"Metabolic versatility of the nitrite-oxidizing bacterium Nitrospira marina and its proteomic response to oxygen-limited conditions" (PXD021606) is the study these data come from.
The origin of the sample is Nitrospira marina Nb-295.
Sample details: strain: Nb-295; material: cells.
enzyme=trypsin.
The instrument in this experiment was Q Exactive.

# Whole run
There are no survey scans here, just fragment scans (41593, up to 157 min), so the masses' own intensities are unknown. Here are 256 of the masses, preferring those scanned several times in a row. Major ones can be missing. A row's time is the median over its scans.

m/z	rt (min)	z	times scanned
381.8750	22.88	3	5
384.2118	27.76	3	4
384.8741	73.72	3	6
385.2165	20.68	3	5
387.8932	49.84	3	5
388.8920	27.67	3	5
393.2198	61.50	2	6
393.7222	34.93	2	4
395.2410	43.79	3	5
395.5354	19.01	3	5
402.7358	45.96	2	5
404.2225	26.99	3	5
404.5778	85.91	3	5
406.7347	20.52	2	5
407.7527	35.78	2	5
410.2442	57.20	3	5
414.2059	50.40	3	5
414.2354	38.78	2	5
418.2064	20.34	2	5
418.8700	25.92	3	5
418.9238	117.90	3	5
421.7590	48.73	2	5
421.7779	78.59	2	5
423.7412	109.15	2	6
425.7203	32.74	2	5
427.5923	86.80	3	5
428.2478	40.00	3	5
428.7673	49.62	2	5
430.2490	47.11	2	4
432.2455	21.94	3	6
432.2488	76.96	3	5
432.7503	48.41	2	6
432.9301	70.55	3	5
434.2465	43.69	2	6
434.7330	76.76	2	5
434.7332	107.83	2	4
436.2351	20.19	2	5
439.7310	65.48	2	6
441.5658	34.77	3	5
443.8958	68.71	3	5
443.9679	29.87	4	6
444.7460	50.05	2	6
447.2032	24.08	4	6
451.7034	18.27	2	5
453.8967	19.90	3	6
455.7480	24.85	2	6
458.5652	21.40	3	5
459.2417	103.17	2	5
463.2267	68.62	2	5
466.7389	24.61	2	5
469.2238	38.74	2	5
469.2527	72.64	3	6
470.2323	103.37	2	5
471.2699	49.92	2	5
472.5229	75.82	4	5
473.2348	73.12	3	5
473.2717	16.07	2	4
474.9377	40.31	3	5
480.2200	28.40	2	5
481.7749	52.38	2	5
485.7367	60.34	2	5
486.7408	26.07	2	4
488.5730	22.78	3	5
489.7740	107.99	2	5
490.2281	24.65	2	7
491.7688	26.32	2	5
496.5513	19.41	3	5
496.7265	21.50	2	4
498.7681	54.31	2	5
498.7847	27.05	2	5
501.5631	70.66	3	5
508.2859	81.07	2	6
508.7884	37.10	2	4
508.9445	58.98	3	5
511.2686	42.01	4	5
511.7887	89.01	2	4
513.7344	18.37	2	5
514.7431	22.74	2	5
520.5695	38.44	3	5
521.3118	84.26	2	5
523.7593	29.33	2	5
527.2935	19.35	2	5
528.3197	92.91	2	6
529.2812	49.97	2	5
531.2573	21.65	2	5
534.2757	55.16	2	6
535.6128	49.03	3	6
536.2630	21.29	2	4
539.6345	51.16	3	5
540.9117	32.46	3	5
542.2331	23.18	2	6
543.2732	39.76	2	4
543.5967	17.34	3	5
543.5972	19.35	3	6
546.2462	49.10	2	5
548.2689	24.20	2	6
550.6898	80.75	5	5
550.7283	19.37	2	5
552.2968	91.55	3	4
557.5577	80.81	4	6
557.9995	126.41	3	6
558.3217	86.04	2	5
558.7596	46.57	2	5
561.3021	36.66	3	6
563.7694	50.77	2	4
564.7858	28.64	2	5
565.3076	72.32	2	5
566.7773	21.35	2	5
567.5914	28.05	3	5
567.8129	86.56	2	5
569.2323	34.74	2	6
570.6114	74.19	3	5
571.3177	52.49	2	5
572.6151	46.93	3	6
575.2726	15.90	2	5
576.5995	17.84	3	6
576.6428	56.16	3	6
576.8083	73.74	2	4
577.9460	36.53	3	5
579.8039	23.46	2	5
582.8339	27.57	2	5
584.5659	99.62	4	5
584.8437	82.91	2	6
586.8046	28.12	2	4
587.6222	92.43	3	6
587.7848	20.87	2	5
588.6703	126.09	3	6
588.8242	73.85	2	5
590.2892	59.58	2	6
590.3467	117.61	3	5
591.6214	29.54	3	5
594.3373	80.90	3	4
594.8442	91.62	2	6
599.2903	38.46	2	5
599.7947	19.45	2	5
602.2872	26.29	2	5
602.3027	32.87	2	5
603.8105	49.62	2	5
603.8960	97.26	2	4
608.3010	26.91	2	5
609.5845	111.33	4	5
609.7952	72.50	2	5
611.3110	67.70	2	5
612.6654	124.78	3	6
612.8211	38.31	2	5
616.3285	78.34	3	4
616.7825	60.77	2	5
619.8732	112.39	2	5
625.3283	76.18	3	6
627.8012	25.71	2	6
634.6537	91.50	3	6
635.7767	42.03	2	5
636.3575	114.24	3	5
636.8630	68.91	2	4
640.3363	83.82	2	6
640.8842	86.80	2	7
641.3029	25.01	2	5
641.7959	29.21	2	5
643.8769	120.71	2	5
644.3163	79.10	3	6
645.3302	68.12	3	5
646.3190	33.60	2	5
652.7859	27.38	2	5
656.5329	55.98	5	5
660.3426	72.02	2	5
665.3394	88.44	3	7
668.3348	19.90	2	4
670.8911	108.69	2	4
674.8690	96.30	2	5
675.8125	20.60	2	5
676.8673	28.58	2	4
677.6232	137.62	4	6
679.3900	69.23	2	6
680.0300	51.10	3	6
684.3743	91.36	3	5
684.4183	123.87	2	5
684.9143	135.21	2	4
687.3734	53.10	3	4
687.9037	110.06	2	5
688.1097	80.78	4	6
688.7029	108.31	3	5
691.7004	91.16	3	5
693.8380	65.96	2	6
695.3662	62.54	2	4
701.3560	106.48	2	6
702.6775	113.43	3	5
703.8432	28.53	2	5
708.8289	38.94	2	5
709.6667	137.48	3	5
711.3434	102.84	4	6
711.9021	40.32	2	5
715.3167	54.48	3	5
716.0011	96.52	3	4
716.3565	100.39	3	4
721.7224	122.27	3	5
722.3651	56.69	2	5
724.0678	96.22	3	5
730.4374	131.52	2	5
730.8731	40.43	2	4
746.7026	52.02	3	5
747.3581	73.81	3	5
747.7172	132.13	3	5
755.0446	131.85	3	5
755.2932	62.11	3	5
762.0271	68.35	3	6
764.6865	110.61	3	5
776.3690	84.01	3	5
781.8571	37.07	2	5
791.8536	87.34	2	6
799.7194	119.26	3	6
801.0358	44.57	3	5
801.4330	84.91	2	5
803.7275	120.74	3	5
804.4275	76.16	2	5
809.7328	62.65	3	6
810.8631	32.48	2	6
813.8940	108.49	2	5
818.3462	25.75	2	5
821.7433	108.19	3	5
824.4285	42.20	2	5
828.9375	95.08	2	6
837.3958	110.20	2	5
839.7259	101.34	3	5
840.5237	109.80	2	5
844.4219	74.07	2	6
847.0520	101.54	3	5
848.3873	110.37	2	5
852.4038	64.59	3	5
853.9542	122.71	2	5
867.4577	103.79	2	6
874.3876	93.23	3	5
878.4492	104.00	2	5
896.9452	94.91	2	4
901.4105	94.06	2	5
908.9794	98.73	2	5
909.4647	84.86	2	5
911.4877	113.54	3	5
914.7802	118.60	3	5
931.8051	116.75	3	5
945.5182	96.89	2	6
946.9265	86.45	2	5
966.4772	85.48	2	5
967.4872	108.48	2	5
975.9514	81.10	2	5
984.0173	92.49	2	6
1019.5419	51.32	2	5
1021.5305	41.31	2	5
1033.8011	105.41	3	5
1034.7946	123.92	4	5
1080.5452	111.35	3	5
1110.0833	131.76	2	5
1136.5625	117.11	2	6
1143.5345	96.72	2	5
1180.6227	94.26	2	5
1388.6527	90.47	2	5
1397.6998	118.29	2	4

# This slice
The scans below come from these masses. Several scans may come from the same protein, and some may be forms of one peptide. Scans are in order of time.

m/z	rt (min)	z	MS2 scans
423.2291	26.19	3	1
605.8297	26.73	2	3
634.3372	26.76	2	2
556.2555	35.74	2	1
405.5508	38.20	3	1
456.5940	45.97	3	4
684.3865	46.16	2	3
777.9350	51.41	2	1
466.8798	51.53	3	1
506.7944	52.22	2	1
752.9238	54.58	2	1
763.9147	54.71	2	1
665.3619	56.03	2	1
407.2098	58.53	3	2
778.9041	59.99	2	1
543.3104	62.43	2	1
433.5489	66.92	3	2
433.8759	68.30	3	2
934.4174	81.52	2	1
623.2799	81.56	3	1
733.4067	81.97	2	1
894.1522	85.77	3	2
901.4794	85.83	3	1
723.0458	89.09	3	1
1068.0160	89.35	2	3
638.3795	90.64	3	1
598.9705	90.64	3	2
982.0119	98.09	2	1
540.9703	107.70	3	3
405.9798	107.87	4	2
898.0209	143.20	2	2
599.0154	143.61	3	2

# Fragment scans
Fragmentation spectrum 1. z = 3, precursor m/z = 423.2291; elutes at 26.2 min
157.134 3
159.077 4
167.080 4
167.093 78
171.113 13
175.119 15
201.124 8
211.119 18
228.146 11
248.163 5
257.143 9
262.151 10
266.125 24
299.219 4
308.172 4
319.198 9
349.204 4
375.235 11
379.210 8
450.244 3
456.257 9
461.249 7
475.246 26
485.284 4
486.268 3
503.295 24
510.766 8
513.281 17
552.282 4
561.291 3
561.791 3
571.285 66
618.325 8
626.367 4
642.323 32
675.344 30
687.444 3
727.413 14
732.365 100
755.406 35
Best hit: ARVEDALH(cam)ATK
Estimated confidence: probable
Next best: none
Source protein: Chaperonin GroEL (groEL, A0A0K2G9S5, Nitrospira moscoviensis)
Fragment ions: b2-NH3 = 211.119, b2 = 228.146, y2 = 248.163, y4^2+ = 257.143, internal H(cam)A = 266.125, a3 = 299.219, internal LH(cam) = 308.172, y3 = 319.198, y6^2+ = 349.204, internal ALH(cam) = 379.210, internal ALH(cam)A = 450.244, b4 = 456.257, b8^2+ = 475.246, b9^2+ = 510.766, y4 = 513.281, b10-H2O^2+ = 552.282, b10^2+ = 561.291, b10^2+ isotope = 561.791, b5 = 571.285, y5 = 626.367, b6 = 642.323, a7 = 727.413, b7 = 755.406

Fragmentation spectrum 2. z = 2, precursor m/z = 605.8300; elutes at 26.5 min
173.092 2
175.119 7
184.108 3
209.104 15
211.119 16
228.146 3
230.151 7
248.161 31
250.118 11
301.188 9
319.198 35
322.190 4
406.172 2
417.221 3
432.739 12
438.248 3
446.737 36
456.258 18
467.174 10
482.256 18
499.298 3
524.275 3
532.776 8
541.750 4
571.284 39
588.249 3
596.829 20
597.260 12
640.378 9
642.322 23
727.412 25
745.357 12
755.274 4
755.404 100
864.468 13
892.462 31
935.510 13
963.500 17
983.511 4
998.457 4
Compared with scan 1, this peptide measures about 57.02 Da lighter. Recurring here: that scan's b2, b4, b5, b6, b7, y2 and y3. Moved by the same mass, divided by the ion's charge: scan 1's b8^2+ to 446.737, b9^2+ to 482.256, b10^2+ to 532.776.
Best hit: ARVEDALHATK
Estimated confidence: confident
Next best: none
Source protein: Chaperonin GroEL (groEL, A0A0K2G9S5, Nitrospira moscoviensis)
Fragment ions: internal AT = 173.092, internal HA = 209.104, b2-NH3 = 211.119, b2 = 228.146, y2-H2O = 230.151, y2 = 248.161, y3-H2O = 301.188, y3 = 319.198, internal ALH = 322.190, b4-H2O = 438.248, b8^2+ = 446.737, b4 = 456.258, b9^2+ = 482.256, b10^2+ = 532.776, b5 = 571.284, p-H2O^2+ = 596.829, y6 = 640.378, b6 = 642.322, a7 = 727.412, b7 = 755.404, a8 = 864.468, b8 = 892.462, a9 = 935.510, b9 = 963.500, y9 = 983.511

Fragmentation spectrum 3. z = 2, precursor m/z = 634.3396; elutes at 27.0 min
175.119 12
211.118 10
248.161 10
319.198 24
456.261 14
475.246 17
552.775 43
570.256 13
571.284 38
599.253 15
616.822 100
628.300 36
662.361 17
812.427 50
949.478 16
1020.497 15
The same neutral mass as scan 1, at another charge. A modification may sit on another residue here, which would move the fragments between the two sites. Recurring here: scan 1's b8^2+, y2 and y3.
Best hit: ARVE(cam)DALHATK
Estimated confidence: possible
Next best: ARVEDALH(cam)ATK [unlikely]
Positional isomers that this scan does not fully resolve.
Source protein: Chaperonin GroEL (groEL, A0A0K2G9S5, Nitrospira moscoviensis), if the peptide is right
Fragment ions (best match): b2-NH3 = 211.118, y2 = 248.161, y3 = 319.198, y4 = 456.261, b8^2+ = 475.246, b10-NH3^2+ = 552.775, b5 = 628.300, b7 = 812.427, b8 = 949.478

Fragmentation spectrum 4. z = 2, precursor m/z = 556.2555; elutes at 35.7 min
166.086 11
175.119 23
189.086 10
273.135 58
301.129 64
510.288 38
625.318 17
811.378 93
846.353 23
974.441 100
Best hit: HYADDVLEK, carrying a sodium ion in place of a proton (+21.982 Da) at an undetermined site
Estimated confidence: probable
Next best: none
Source protein: Pyruvate carboxylase subunit B (pycB, A0A0K2G978, Nitrospira moscoviensis)
Fragment ions: a2 = 273.135, b2 = 301.129, y4 = 510.288, y5 = 625.318, y7 = 811.378, y8 = 974.441

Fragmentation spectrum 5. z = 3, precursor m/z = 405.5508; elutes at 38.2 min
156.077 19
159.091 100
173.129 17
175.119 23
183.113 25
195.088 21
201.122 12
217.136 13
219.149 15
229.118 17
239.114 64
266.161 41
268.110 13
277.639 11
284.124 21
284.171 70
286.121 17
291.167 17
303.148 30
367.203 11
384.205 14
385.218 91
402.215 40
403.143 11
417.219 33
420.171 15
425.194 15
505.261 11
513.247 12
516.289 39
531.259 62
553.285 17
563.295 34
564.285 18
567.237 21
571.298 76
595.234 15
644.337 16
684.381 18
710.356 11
Best hit: C(cam)K(me)VEIWTHK
Estimated confidence: probable
Next best: none
Source protein: Putative pterin-4-alpha-carbinolamine dehydratase (NITMOv2_0037, A0A0K2G692, Nitrospira moscoviensis)
Fragment ions: imm W = 159.091, internal VE-CO = 201.122, internal VE = 229.118, internal TH = 239.114, y2-H2O = 266.161, y4-NH3^2+ = 277.639, y2 = 284.171, b2-NH3 = 286.121, b2 = 303.148, y3-H2O = 367.203, b3-H2O = 384.205, y3 = 385.218, b3 = 402.215, internal WTH = 425.194, b4-H2O = 513.247, b4 = 531.259, y4-H2O = 553.285, y4 = 571.298, b5 = 644.337, y5 = 684.381

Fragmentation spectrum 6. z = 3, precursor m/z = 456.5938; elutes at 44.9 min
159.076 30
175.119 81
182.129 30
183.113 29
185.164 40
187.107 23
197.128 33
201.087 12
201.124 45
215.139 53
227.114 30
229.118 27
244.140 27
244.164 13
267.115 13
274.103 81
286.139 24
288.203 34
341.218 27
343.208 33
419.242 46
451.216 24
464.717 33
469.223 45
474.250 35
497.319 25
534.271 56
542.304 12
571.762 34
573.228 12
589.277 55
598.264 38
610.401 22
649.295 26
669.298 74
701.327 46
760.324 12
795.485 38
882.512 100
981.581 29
Best hit: TGDIVSGQIRPPK
Estimated confidence: confident
Next best: none
Source protein: Transcription termination factor Rho (rho, A0A0K2G8R5, Nitrospira moscoviensis)
Fragment ions: b2 = 159.076, y2 = 244.164, b3 = 274.103, internal GDI = 286.139, y3 = 341.218, y4 = 497.319, y5 = 610.401, y7 = 795.485, y8 = 882.512, y9 = 981.581

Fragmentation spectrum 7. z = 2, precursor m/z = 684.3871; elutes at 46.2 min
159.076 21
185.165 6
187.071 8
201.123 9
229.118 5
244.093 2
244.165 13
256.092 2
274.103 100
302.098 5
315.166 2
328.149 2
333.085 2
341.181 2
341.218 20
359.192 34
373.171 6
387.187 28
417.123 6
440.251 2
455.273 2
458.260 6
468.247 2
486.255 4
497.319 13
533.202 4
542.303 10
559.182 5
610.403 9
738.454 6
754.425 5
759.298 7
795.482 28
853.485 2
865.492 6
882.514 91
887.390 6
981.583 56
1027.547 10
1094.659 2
The same neutral mass as scan 6, in a different charge state. The peaks in common include that scan's b3, y2, y3, y4, y5, y7, y8 and y9.
Best hit: TGDIVSGQIRPPK
Estimated confidence: confident
Next best: none
Source protein: Transcription termination factor Rho (rho, A0A0K2G8R5, Nitrospira moscoviensis)
Fragment ions: b2 = 159.076, internal DI-CO = 201.123, internal DI = 229.118, y2 = 244.165, b3-H2O = 256.092, b3 = 274.103, y3 = 341.218, a4 = 359.192, b4 = 387.187, internal GQIR = 455.273, a5 = 458.260, b5-H2O = 468.247, b5 = 486.255, y4 = 497.319, y5 = 610.403, y6 = 738.454, y7 = 795.482, y8-NH3 = 865.492, y8 = 882.514, y9 = 981.583, b10 = 1027.547, y10 = 1094.659

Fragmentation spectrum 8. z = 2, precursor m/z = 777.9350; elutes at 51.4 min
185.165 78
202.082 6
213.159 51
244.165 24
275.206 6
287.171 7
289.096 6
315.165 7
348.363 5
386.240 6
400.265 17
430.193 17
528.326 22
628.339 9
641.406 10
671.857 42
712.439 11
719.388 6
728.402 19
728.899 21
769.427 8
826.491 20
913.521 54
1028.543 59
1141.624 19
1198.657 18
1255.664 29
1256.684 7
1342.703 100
Best hit: VLSGGLDSNALQRPK
Estimated confidence: confident
Next best: none
Source protein: Transcription termination factor Rho (rho, A0A0K2G8R5, Nitrospira moscoviensis)
Fragment ions: a2 = 185.165, internal SN = 202.082, b2 = 213.159, y2 = 244.165, internal LSGG = 315.165, y3 = 400.265, internal LDSN = 430.193, y4 = 528.326, y12^2+ = 628.339, y5 = 641.406, y13^2+ = 671.857, y6 = 712.439, y14-H2O^2+ = 719.388, y14^2+ = 728.402, y14^2+ isotope = 728.899, p-NH3^2+ = 769.427, y7 = 826.491, y8 = 913.521, y9 = 1028.543, y10 = 1141.624, y11 = 1198.657, y12 = 1255.664, y13 = 1342.703

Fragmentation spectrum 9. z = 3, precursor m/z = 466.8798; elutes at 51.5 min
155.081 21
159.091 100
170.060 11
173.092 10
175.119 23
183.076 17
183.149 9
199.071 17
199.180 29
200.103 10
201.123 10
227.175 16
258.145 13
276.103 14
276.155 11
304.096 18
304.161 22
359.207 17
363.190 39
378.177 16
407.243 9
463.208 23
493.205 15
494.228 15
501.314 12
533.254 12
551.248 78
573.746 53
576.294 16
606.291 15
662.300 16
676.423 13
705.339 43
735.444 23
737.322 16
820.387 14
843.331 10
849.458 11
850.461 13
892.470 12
Best hit: KMVC(pam)EWGMSEK
Estimated confidence: probable
Next best: none
Source protein: ATP-dependent zinc metalloprotease FtsH (ftsH, A0ABM8RQR2, Nitrospira defluvii)
Fragment ions: imm W = 159.091, y3-H2O^2+ = 173.092, y2-H2O = 258.145, internal GMS = 276.103, y2 = 276.155, b3 = 359.207, y3 = 363.190, y4 = 494.228, b4 = 533.254, y5 = 551.248, b5 = 662.300, y6 = 737.322

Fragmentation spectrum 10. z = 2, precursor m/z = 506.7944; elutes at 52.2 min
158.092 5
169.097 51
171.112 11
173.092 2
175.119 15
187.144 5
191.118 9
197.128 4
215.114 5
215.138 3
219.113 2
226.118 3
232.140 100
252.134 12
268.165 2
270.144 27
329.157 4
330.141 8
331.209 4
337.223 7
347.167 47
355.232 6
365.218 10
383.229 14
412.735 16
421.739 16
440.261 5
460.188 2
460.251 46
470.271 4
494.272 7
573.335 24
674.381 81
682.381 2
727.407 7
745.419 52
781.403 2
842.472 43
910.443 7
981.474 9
Best hit: AVPATIIDGR
Estimated confidence: confident
Next best: none
Source protein: Putative Thioredoxin (NITMOv2_2266, A0A0K2GDI8, Nitrospira moscoviensis)
Fragment ions: y1-NH3 = 158.092, internal PA = 169.097, b2 = 171.112, internal AT = 173.092, y1 = 175.119, internal TI-CO = 187.144, internal VP = 197.128, y2-NH3 = 215.114, internal TI = 215.138, y2 = 232.140, internal PAT-H2O = 252.134, b3 = 268.165, internal PAT = 270.144, y3-H2O = 329.157, y3-NH3 = 330.141, y3 = 347.167, internal PATI = 383.229, y8-H2O^2+ = 412.735, y8^2+ = 421.739, y4 = 460.251, y5 = 573.335, y6 = 674.381, y7-H2O = 727.407, y7 = 745.419, y8 = 842.472

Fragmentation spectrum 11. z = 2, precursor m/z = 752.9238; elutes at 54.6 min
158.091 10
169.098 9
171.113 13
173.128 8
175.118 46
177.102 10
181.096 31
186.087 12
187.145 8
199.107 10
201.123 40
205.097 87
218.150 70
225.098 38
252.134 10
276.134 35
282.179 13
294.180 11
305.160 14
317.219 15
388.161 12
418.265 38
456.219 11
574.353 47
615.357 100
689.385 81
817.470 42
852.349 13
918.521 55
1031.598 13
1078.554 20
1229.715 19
Best hit: FGAPTITKDGVTVAK
Estimated confidence: confident
Next best: none
Source protein: Chaperonin GroEL (groEL, A0A0K2G9S5, Nitrospira moscoviensis)
Fragment ions: internal AP = 169.098, internal VA = 171.113, a2 = 177.102, internal PT-H2O = 181.096, internal PT = 199.107, y2-NH3 = 201.123, b2 = 205.097, y2 = 218.150, b3 = 276.134, y3 = 317.219, y4 = 418.265, b5-H2O = 456.219, y6 = 574.353, y12^2+ = 615.357, y7 = 689.385, y8 = 817.470, y9 = 918.521, y10 = 1031.598, y12 = 1229.715

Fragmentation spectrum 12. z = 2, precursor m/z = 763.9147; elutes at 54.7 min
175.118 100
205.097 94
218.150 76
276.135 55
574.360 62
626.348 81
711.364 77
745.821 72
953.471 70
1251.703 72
Best hit: FGAPTITKDGVTVAK, carrying a sodium ion in place of a proton (+21.982 Da) at an undetermined site
Estimated confidence: possible
Next best: none
Source protein: Chaperonin GroEL (groEL, A0A0K2G9S5, Nitrospira moscoviensis), if the peptide is right
Fragment ions: b2 = 205.097, y2 = 218.150, b3 = 276.135, y6 = 574.360, y12^2+ = 626.348, y7 = 711.364, b9 = 953.471, y12 = 1251.703

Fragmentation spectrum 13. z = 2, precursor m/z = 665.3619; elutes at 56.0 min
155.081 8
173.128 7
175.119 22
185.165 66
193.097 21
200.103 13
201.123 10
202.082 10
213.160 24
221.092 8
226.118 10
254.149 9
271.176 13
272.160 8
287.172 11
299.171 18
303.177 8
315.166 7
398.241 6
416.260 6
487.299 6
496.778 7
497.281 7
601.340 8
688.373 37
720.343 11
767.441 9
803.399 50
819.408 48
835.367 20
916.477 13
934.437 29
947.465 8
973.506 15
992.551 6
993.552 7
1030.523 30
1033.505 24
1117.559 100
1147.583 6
Compared with scan 8, the neutral mass is about 225.15 Da lighter. The peaks in common include scan 8's b2. Moved by the same mass: that scan's y3 to 175.119 (y1 here), y4 to 303.177 (y2 here), y5 to 416.260 (y3 here), y6 to 487.299 (y4 here), y7 to 601.340 (y5 here).
Best hit: VLSGGLDSNALQR
Estimated confidence: confident
Next best: none
Source protein: Transcription termination factor Rho (rho, A0A0K2G8R5, Nitrospira moscoviensis)
Fragment ions: internal LS-CO = 173.128, y1 = 175.119, a2 = 185.165, internal LS = 201.123, internal SN = 202.082, b2 = 213.160, internal NAL = 299.171, y2 = 303.177, internal LSGG = 315.166, y3 = 416.260, y4 = 487.299, y5 = 601.340, y6 = 688.373, y7 = 803.399, y8 = 916.477, y9 = 973.506, y10 = 1030.523, y11 = 1117.559

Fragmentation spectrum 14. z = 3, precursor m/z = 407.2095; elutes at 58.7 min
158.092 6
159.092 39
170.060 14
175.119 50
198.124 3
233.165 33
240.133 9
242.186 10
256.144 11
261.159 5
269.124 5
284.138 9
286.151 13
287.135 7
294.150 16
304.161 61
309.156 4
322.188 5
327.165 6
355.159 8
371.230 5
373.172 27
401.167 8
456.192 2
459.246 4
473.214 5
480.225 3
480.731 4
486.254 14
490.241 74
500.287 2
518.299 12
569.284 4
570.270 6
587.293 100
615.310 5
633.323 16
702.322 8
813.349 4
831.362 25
Best hit: FLKEDPWER
Estimated confidence: confident
Next best: none
Source protein: Pyruvate carboxylase subunit B (pycB, A0A0K2G978, Nitrospira moscoviensis)
Fragment ions: y1-NH3 = 158.092, imm W = 159.092, y1 = 175.119, a2 = 233.165, internal LK = 242.186, internal PW-CO = 256.144, b2 = 261.159, internal PW = 284.138, y2-H2O = 286.151, y2-NH3 = 287.135, y4^2+ = 294.150, y2 = 304.161, internal KED-H2O = 355.159, internal LKE = 371.230, internal KED = 373.172, y3-NH3 = 473.214, internal LKED = 486.254, y3 = 490.241, b4-H2O = 500.287, b4 = 518.299, y4-H2O = 569.284, y4-NH3 = 570.270, y4 = 587.293, b5-H2O = 615.310, b5 = 633.323, y5 = 702.322, y6-H2O = 813.349, y6 = 831.362

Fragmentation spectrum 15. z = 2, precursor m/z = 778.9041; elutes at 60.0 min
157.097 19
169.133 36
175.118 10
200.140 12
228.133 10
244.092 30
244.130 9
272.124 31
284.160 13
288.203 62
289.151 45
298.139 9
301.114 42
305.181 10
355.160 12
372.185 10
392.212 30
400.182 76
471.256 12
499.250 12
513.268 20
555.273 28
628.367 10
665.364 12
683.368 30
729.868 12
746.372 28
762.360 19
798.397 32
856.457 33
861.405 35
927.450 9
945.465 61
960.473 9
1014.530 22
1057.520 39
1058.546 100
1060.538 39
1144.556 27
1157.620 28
Best hit: unknown

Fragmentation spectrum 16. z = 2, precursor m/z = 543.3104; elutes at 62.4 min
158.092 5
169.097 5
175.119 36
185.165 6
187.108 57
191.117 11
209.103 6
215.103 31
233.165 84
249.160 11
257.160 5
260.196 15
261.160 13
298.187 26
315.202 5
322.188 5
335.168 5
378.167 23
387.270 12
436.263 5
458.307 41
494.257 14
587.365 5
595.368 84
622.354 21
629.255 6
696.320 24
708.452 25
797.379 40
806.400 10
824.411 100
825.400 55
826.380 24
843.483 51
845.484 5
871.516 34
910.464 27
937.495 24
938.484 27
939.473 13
Best hit: DVYIHALVR
Estimated confidence: confident
Next best: none
Source protein: Valine--tRNA ligase (valS, A0ABM8R2G2, Nitrospira defluvii)
Fragment ions: y1-NH3 = 158.092, y1 = 175.119, a2 = 187.108, b2 = 215.103, y2-NH3 = 257.160, y5^2+ = 298.187, internal IHA = 322.188, b3 = 378.167, y3 = 387.270, y7^2+ = 436.263, y4 = 458.307, y5 = 595.368, y6 = 708.452, y7 = 871.516

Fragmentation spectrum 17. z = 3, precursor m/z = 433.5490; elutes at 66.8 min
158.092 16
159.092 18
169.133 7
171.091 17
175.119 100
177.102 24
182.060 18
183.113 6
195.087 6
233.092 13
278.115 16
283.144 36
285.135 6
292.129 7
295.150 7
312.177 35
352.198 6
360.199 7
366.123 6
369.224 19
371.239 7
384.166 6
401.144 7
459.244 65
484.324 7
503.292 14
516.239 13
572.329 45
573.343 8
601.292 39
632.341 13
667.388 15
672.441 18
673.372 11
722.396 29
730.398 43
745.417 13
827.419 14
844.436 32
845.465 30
Best hit: SGFYNGTIFHR
Estimated confidence: confident
Next best: none
Source protein: Peptidyl-prolyl cis-trans isomerase (ppiA, D8PBF9, Nitrospira defluvii)
Fragment ions: y1-NH3 = 158.092, y1 = 175.119, internal YN = 278.115, internal FH = 285.135, b3 = 292.129, y2-NH3 = 295.150, y2 = 312.177, y3 = 459.244, y4 = 572.329, y5 = 673.372, y6 = 730.398, y7-NH3 = 827.419, y7 = 844.436

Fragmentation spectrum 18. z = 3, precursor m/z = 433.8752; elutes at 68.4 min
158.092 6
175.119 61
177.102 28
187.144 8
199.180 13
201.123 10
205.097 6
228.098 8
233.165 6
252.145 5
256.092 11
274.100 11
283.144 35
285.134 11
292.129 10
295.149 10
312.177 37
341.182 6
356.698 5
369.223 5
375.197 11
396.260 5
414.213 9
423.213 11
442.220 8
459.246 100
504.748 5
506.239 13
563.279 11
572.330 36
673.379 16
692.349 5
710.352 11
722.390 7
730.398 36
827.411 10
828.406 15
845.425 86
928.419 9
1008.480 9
Against scan 17, the neutral mass is about 0.98 Da heavier. Shared peaks include that scan's b3, y1, y2, y3, y4, y5 and y6. Shifted by that mass: that scan's y7 to 845.425.
Best hit: SGFYN(deam)GTIFHR
Estimated confidence: confident
Next best: none
Source protein: Peptidyl-prolyl cis-trans isomerase (ppiA, D8PBF9, Nitrospira defluvii)
Fragment ions: y1-NH3 = 158.092, y1 = 175.119, internal GF-CO = 177.102, internal GF = 205.097, internal N(deam)GT-H2O = 256.092, internal N(deam)GT = 274.100, internal FH = 285.134, b3 = 292.129, y2-NH3 = 295.149, y2 = 312.177, y6-H2O^2+ = 356.698, y7-H2O^2+ = 414.213, y7^2+ = 423.213, y3-NH3 = 442.220, y3 = 459.246, y8^2+ = 504.748, y4 = 572.330, y5 = 673.379, y6 = 730.398, y7-H2O = 827.411, y7-NH3 = 828.406, y7 = 845.425, y8 = 1008.480

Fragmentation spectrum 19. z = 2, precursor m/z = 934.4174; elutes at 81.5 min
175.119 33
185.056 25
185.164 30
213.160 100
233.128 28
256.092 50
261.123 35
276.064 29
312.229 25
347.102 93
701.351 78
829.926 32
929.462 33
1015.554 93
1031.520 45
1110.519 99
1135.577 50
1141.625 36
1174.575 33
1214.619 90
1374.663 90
Best hit: DC(cam)AFC(cam)ALTLDHQNFR
Estimated confidence: confident
Next best: none
Source protein: Uncharacterized protein (NITMOv2_3622, A0A0K2GGQ1, Nitrospira moscoviensis)
Fragment ions: y1 = 175.119, b2 = 276.064, b3 = 347.102, y5 = 701.351, y7 = 929.462, y10 = 1214.619, y11 = 1374.663

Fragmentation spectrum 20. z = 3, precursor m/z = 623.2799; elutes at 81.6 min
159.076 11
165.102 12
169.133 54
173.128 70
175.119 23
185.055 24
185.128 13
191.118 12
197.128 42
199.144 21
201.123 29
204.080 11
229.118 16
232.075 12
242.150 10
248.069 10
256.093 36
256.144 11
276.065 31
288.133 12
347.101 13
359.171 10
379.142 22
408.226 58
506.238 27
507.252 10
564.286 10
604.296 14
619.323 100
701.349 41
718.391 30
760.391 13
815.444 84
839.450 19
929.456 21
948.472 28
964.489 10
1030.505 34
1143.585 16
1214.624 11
Same neutral mass as scan 19, at another charge and at about the same time. Shared peaks include that scan's b2, b3, y1, y5, y7 and y10.
Best hit: DC(cam)AFC(cam)ALTLDHQNFR
Estimated confidence: confident
Next best: none
Source protein: Uncharacterized protein (NITMOv2_3622, A0A0K2GGQ1, Nitrospira moscoviensis)
Fragment ions: y1 = 175.119, a2 = 248.069, b2 = 276.065, b3 = 347.101, internal C(cam)AF = 379.142, y4 = 564.286, y5 = 701.349, y7 = 929.456, y8 = 1030.505, y9 = 1143.585, y10 = 1214.624

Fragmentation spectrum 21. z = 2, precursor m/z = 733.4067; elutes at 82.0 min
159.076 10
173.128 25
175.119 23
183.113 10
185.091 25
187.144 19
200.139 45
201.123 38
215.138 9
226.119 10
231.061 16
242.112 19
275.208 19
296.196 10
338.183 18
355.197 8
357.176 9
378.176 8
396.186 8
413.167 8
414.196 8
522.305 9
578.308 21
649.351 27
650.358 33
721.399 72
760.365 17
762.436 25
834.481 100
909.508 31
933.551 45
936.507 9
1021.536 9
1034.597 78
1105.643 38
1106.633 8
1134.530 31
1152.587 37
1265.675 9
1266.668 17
Best hit: GTTTATVLAQAIYR
Estimated confidence: confident
Next best: none
Source protein: Chaperonin GroEL (groEL, A0A0K2G9S5, Nitrospira moscoviensis)
Fragment ions: b2 = 159.076, internal TV-CO = 173.128, y1 = 175.119, internal TV-H2O = 183.113, internal TV = 201.123, b3-H2O = 242.112, y2 = 338.183, b5-H2O = 414.196, y4 = 522.305, y5 = 650.358, y6 = 721.399, y7 = 834.481, y8 = 933.551, y9 = 1034.597, y10 = 1105.643

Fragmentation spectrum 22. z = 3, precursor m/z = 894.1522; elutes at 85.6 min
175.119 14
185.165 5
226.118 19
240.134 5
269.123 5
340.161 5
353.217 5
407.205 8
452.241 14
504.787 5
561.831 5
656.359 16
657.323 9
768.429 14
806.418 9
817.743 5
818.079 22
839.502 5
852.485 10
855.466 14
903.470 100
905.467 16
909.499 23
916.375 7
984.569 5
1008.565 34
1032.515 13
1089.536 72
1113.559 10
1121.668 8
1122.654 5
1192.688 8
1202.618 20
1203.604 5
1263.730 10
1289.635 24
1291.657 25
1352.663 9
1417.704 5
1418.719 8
Best hit: LVEKGEPVGVIAAQSIGEPGTQLTMR
Estimated confidence: confident
Next best: none
Source protein: DNA-directed RNA polymerase subunit beta' (rpoC, D8PCU5, Nitrospira defluvii)
Fragment ions: y1 = 175.119, a2 = 185.165, internal PVGV = 353.217, y3 = 407.205, y8^2+ = 452.241, b10^2+ = 504.787, b6 = 656.359, y7 = 806.418, b8 = 852.485, y8 = 903.470, b9 = 909.499, b10 = 1008.565, y9 = 1032.515, y10 = 1089.536, b11 = 1121.668, b12 = 1192.688, y11 = 1202.618, b13 = 1263.730, y12 = 1289.635, y13 = 1417.704

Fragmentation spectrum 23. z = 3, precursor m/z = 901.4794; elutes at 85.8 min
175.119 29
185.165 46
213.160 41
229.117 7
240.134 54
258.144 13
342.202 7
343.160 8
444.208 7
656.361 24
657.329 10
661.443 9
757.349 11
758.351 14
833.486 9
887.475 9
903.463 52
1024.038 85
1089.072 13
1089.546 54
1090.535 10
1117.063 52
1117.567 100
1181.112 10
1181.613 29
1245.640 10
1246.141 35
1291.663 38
Best hit: LVEKGEPVGVIAAQSIGEPGTQLTMR with a sodium ion in place of a proton (+21.982 Da); the site is not settled
Estimated confidence: possible
Next best: none
Source protein: DNA-directed RNA polymerase subunit beta' (rpoC, D8PCU5, Nitrospira defluvii), if the peptide is right
Fragment ions: y1 = 175.119, a2 = 185.165, b2 = 213.160, internal VE = 229.117, internal EK-H2O = 240.134, internal EK = 258.144, b3 = 342.202, internal EKGE = 444.208, b6 = 656.361, y8 = 903.463, y20^2+ = 1024.038, y22^2+ = 1117.063, y22^2+ isotope = 1117.567, y23^2+ = 1181.112, y24^2+ = 1245.640

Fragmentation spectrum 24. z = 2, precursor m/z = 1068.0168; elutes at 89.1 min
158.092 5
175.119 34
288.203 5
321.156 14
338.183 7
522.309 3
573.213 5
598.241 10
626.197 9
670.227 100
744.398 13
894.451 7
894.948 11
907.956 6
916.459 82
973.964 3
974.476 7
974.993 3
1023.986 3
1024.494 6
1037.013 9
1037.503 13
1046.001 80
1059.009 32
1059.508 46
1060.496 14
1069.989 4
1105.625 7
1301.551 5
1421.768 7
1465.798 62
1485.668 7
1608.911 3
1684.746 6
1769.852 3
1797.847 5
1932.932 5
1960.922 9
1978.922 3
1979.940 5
Compared with scan 21, this peptide measures about 669.22 Da heavier. Shared peaks include that scan's y1, y2, y4 and y10.
Best hit: TSDTAGDGTTTATVLAQAIYR with a sodium ion in place of a proton (+21.982 Da); the site is not settled
Estimated confidence: probable
Next best: none
Source protein: Chaperonin GroEL (groEL, A0A0K2G9S5, Nitrospira moscoviensis)
Fragment ions: y1-NH3 = 158.092, y1 = 175.119, y2-NH3 = 321.156, y2 = 338.183, y4 = 522.309, b7 = 670.227, y18-NH3^2+ = 907.956, y18^2+ = 916.459, y19^2+ = 973.964, p-H2O^2+ = 1059.009, p-NH3^2+ = 1059.508, y10 = 1105.625, b14 = 1301.551, y14 = 1465.798, b16 = 1485.668, b18 = 1684.746, a19 = 1769.852, b19 = 1797.847, b20 = 1960.922

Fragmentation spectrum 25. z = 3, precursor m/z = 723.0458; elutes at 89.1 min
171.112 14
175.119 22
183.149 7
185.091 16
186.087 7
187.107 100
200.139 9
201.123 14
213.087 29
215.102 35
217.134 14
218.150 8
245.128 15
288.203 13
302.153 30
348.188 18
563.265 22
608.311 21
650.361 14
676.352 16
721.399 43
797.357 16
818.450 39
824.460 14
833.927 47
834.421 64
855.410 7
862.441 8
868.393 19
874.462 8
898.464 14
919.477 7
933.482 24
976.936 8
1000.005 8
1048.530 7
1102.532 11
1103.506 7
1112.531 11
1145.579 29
Best hit: GLMAKPSGEIIETPITANFR and a sodium ion in place of a proton (+21.982 Da), position not fixed by the fragments
Estimated confidence: possible
Next best: none
Source protein: DNA-directed RNA polymerase subunit beta' (rpoC, D8PCU5, Nitrospira defluvii), if the peptide is right
Fragment ions: b2 = 171.112, y1 = 175.119, b3 = 302.153, y5 = 608.311, y6 = 721.399, y7 = 818.450, y15^2+ = 833.927, y17^2+ = 933.482, y9 = 1048.530

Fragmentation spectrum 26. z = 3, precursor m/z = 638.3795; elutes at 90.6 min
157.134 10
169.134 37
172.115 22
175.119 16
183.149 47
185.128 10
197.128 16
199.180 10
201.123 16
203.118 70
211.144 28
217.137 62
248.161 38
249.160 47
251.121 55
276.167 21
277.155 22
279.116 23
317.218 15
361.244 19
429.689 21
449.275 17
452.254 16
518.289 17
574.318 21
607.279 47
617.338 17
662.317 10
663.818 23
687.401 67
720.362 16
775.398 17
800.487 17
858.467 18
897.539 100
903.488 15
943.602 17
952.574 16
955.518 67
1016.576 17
Best hit: KISSMKDLLPILEQVAK
Estimated confidence: probable
Next best: none
Source protein: Chaperonin GroEL (groEL, A0A0K2G9S5, Nitrospira moscoviensis)
Fragment ions: y2-NH3 = 201.123, y3 = 317.218, y8^2+ = 449.275, b8^2+ = 452.254, y5 = 574.318, y6 = 687.401, y7 = 800.487, y8 = 897.539, b8 = 903.488, b9 = 1016.576

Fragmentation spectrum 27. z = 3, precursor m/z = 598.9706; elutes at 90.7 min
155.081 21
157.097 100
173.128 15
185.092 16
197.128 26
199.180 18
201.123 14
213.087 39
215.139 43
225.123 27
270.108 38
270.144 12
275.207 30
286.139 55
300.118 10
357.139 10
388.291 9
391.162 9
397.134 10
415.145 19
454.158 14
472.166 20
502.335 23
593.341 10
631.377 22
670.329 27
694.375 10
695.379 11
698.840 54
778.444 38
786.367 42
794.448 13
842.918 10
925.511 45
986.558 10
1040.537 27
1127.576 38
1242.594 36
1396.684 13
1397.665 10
Best hit: DGEREEALEQVAHRR
Estimated confidence: unlikely
Next best: GVEIGAEGQTGLITYMR [unlikely]
More than one sequence is compatible with the scan.
Fragment ions (best match): none made

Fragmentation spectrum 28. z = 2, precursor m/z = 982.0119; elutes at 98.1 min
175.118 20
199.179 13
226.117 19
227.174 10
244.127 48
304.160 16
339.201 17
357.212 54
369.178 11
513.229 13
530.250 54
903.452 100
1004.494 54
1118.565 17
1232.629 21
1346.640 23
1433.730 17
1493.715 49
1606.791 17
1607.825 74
Best hit: DKILFDNLTPLYPEER
Estimated confidence: confident
Next best: none
Source protein: Transcription termination factor Rho (rho, A0A0K2G8R5, Nitrospira moscoviensis)
Fragment ions: y1 = 175.118, internal IL-CO = 199.179, b2-H2O = 226.117, internal IL = 227.174, b2 = 244.127, y2 = 304.160, b3-H2O = 339.201, b3 = 357.212, y4-NH3 = 513.229, y4 = 530.250, y7 = 903.452, y8 = 1004.494, y11 = 1346.640, y12 = 1493.715, y13 = 1606.791

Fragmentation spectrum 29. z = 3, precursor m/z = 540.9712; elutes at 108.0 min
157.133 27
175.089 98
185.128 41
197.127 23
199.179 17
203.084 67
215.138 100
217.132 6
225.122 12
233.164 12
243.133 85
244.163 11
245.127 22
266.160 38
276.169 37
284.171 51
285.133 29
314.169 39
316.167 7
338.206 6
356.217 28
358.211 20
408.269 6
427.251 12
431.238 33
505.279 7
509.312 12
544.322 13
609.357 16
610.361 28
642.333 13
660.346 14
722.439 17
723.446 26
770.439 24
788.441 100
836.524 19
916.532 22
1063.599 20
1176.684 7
Best hit: MALELFKPFIFHK
Estimated confidence: confident
Next best: none
Source protein: DNA-directed RNA polymerase subunit beta' (rpoC, D8PCU5, Nitrospira defluvii)
Fragment ions: a2 = 175.089, b2 = 203.084, y2-H2O = 266.160, y2 = 284.171, internal ALE = 314.169, b3 = 316.167, internal LEL-H2O = 338.206, internal LEL = 356.217, internal PFI = 358.211, internal ALEL = 427.251, y3 = 431.238, internal PFIF = 505.279, y4 = 544.322, internal PFIFH = 642.333, y6 = 788.441, y7 = 916.532, y8 = 1063.599, y9 = 1176.684

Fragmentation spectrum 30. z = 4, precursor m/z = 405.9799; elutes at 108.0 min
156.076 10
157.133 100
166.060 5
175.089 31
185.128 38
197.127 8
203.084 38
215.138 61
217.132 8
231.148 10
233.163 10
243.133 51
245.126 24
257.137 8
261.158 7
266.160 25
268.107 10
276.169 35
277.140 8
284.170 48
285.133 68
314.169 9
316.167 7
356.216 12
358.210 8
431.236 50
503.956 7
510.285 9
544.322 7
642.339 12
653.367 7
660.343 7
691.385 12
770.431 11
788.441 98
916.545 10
Same neutral mass as scan 29, at another charge and at about the same time. The peaks in common include that scan's b2, b3, y2, y3, y4 and y6.
Best hit: MALELFKPFIFHK
Estimated confidence: confident
Next best: none
Source protein: DNA-directed RNA polymerase subunit beta' (rpoC, D8PCU5, Nitrospira defluvii)
Fragment ions: a2 = 175.089, b2 = 203.084, y2-H2O = 266.160, y2 = 284.170, internal ALE = 314.169, b3 = 316.167, internal LEL = 356.216, internal PFI = 358.210, y3 = 431.236, y4 = 544.322, internal PFIFH = 642.339, y10^2+ = 653.367, y5 = 691.385, y6 = 788.441

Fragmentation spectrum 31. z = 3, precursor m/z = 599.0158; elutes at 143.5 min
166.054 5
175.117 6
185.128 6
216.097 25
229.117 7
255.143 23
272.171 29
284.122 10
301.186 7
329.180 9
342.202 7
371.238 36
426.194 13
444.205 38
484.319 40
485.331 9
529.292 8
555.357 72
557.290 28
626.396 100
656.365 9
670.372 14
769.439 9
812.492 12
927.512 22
Best hit: unknown

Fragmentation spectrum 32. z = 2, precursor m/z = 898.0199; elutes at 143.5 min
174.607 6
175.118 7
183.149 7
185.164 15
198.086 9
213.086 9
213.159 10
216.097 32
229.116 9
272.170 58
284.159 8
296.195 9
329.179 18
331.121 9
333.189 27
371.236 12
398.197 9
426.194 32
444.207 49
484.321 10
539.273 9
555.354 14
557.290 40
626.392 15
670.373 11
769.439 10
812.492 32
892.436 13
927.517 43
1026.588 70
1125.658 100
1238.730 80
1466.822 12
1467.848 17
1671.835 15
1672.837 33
Best hit: unidentified

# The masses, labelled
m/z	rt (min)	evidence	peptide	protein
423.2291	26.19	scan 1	ARVEDALH(cam)ATK	groEL
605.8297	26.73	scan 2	ARVEDALHATK	groEL
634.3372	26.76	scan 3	ARVE(cam)DALHATK (uncertain)	groEL, if the peptide is right
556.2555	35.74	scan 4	HYADDVLEK, carrying a sodium ion in place of a proton (+21.982 Da) at an undetermined site	pycB
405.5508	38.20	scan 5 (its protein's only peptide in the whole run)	C(cam)K(me)VEIWTHK	Putative pterin-4-alpha-carbinolamine dehydratase (A0A0K2G692) (rests on one peptide)
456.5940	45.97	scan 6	TGDIVSGQIRPPK	rho
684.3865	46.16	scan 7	TGDIVSGQIRPPK	rho
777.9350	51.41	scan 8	VLSGGLDSNALQRPK	rho
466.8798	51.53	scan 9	KMVC(pam)EWGMSEK	ftsH
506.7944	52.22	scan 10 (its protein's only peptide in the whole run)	AVPATIIDGR	Putative Thioredoxin (A0A0K2GDI8) (rests on one peptide)
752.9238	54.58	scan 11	FGAPTITKDGVTVAK	groEL
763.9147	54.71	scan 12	FGAPTITKDGVTVAK, carrying a sodium ion in place of a proton (+21.982 Da) at an undetermined site (only a guess)	groEL, if the peptide is right
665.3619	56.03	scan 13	VLSGGLDSNALQR	rho
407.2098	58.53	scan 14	FLKEDPWER	pycB
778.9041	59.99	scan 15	no label	-
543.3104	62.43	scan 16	DVYIHALVR	valS
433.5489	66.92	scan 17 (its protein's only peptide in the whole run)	SGFYNGTIFHR	ppiA (rests on one peptide)
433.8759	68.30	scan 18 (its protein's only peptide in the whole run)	SGFYN(deam)GTIFHR	ppiA (rests on one peptide)
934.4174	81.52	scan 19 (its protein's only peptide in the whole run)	DC(cam)AFC(cam)ALTLDHQNFR	Uncharacterized protein (A0A0K2GGQ1) (rests on one peptide)
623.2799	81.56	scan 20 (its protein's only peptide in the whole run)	DC(cam)AFC(cam)ALTLDHQNFR	Uncharacterized protein (A0A0K2GGQ1) (rests on one peptide)
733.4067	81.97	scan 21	GTTTATVLAQAIYR	groEL
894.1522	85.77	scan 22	LVEKGEPVGVIAAQSIGEPGTQLTMR	rpoC
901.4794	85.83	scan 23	LVEKGEPVGVIAAQSIGEPGTQLTMR with a sodium ion in place of a proton (+21.982 Da); the site is not settled (only a guess)	rpoC, if the peptide is right
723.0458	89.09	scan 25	GLMAKPSGEIIETPITANFR with a sodium ion in place of a proton (+21.982 Da); the site is not settled (only a guess)	rpoC, if the peptide is right
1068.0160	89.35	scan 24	TSDTAGDGTTTATVLAQAIYR and a sodium ion in place of a proton (+21.982 Da), position not fixed by the fragments	groEL
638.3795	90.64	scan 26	KISSMKDLLPILEQVAK	groEL
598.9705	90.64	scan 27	DGEREEALEQVAHRR (only a guess)	-
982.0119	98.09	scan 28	DKILFDNLTPLYPEER	rho
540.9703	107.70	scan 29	MALELFKPFIFHK	rpoC
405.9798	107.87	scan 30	MALELFKPFIFHK	rpoC
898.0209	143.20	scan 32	no label	-
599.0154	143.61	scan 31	no label	-

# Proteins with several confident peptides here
- Scans 1, 2, 11, 21, 24 and 26: 5 peptides of Chaperonin GroEL (groEL, A0A0K2G9S5, Nitrospira moscoviensis). These scans cover residues 43-57, 80-100, 225-241 and 393-403 of its 545 residues. Scans 3 and 12 may belong here too.
- Scans 4 and 14: 2 peptides of Pyruvate carboxylase subunit B (pycB, A0A0K2G978, Nitrospira moscoviensis). These scans cover residues 98-106 and 133-141 of its 651 residues.
- Scans 6, 7, 8, 13 and 28: 4 peptides of Transcription termination factor Rho (rho, A0A0K2G8R5, Nitrospira moscoviensis). These scans cover residues 101-113, 137-152 and 289-303 of its 423 residues.
- Scans 22, 29 and 30: 2 peptides of DNA-directed RNA polymerase subunit beta' (rpoC, D8PCU5, Nitrospira defluvii). These scans cover residues 373-385 and 890-915 of its 1396 residues. Scans 23 and 25 may belong here too.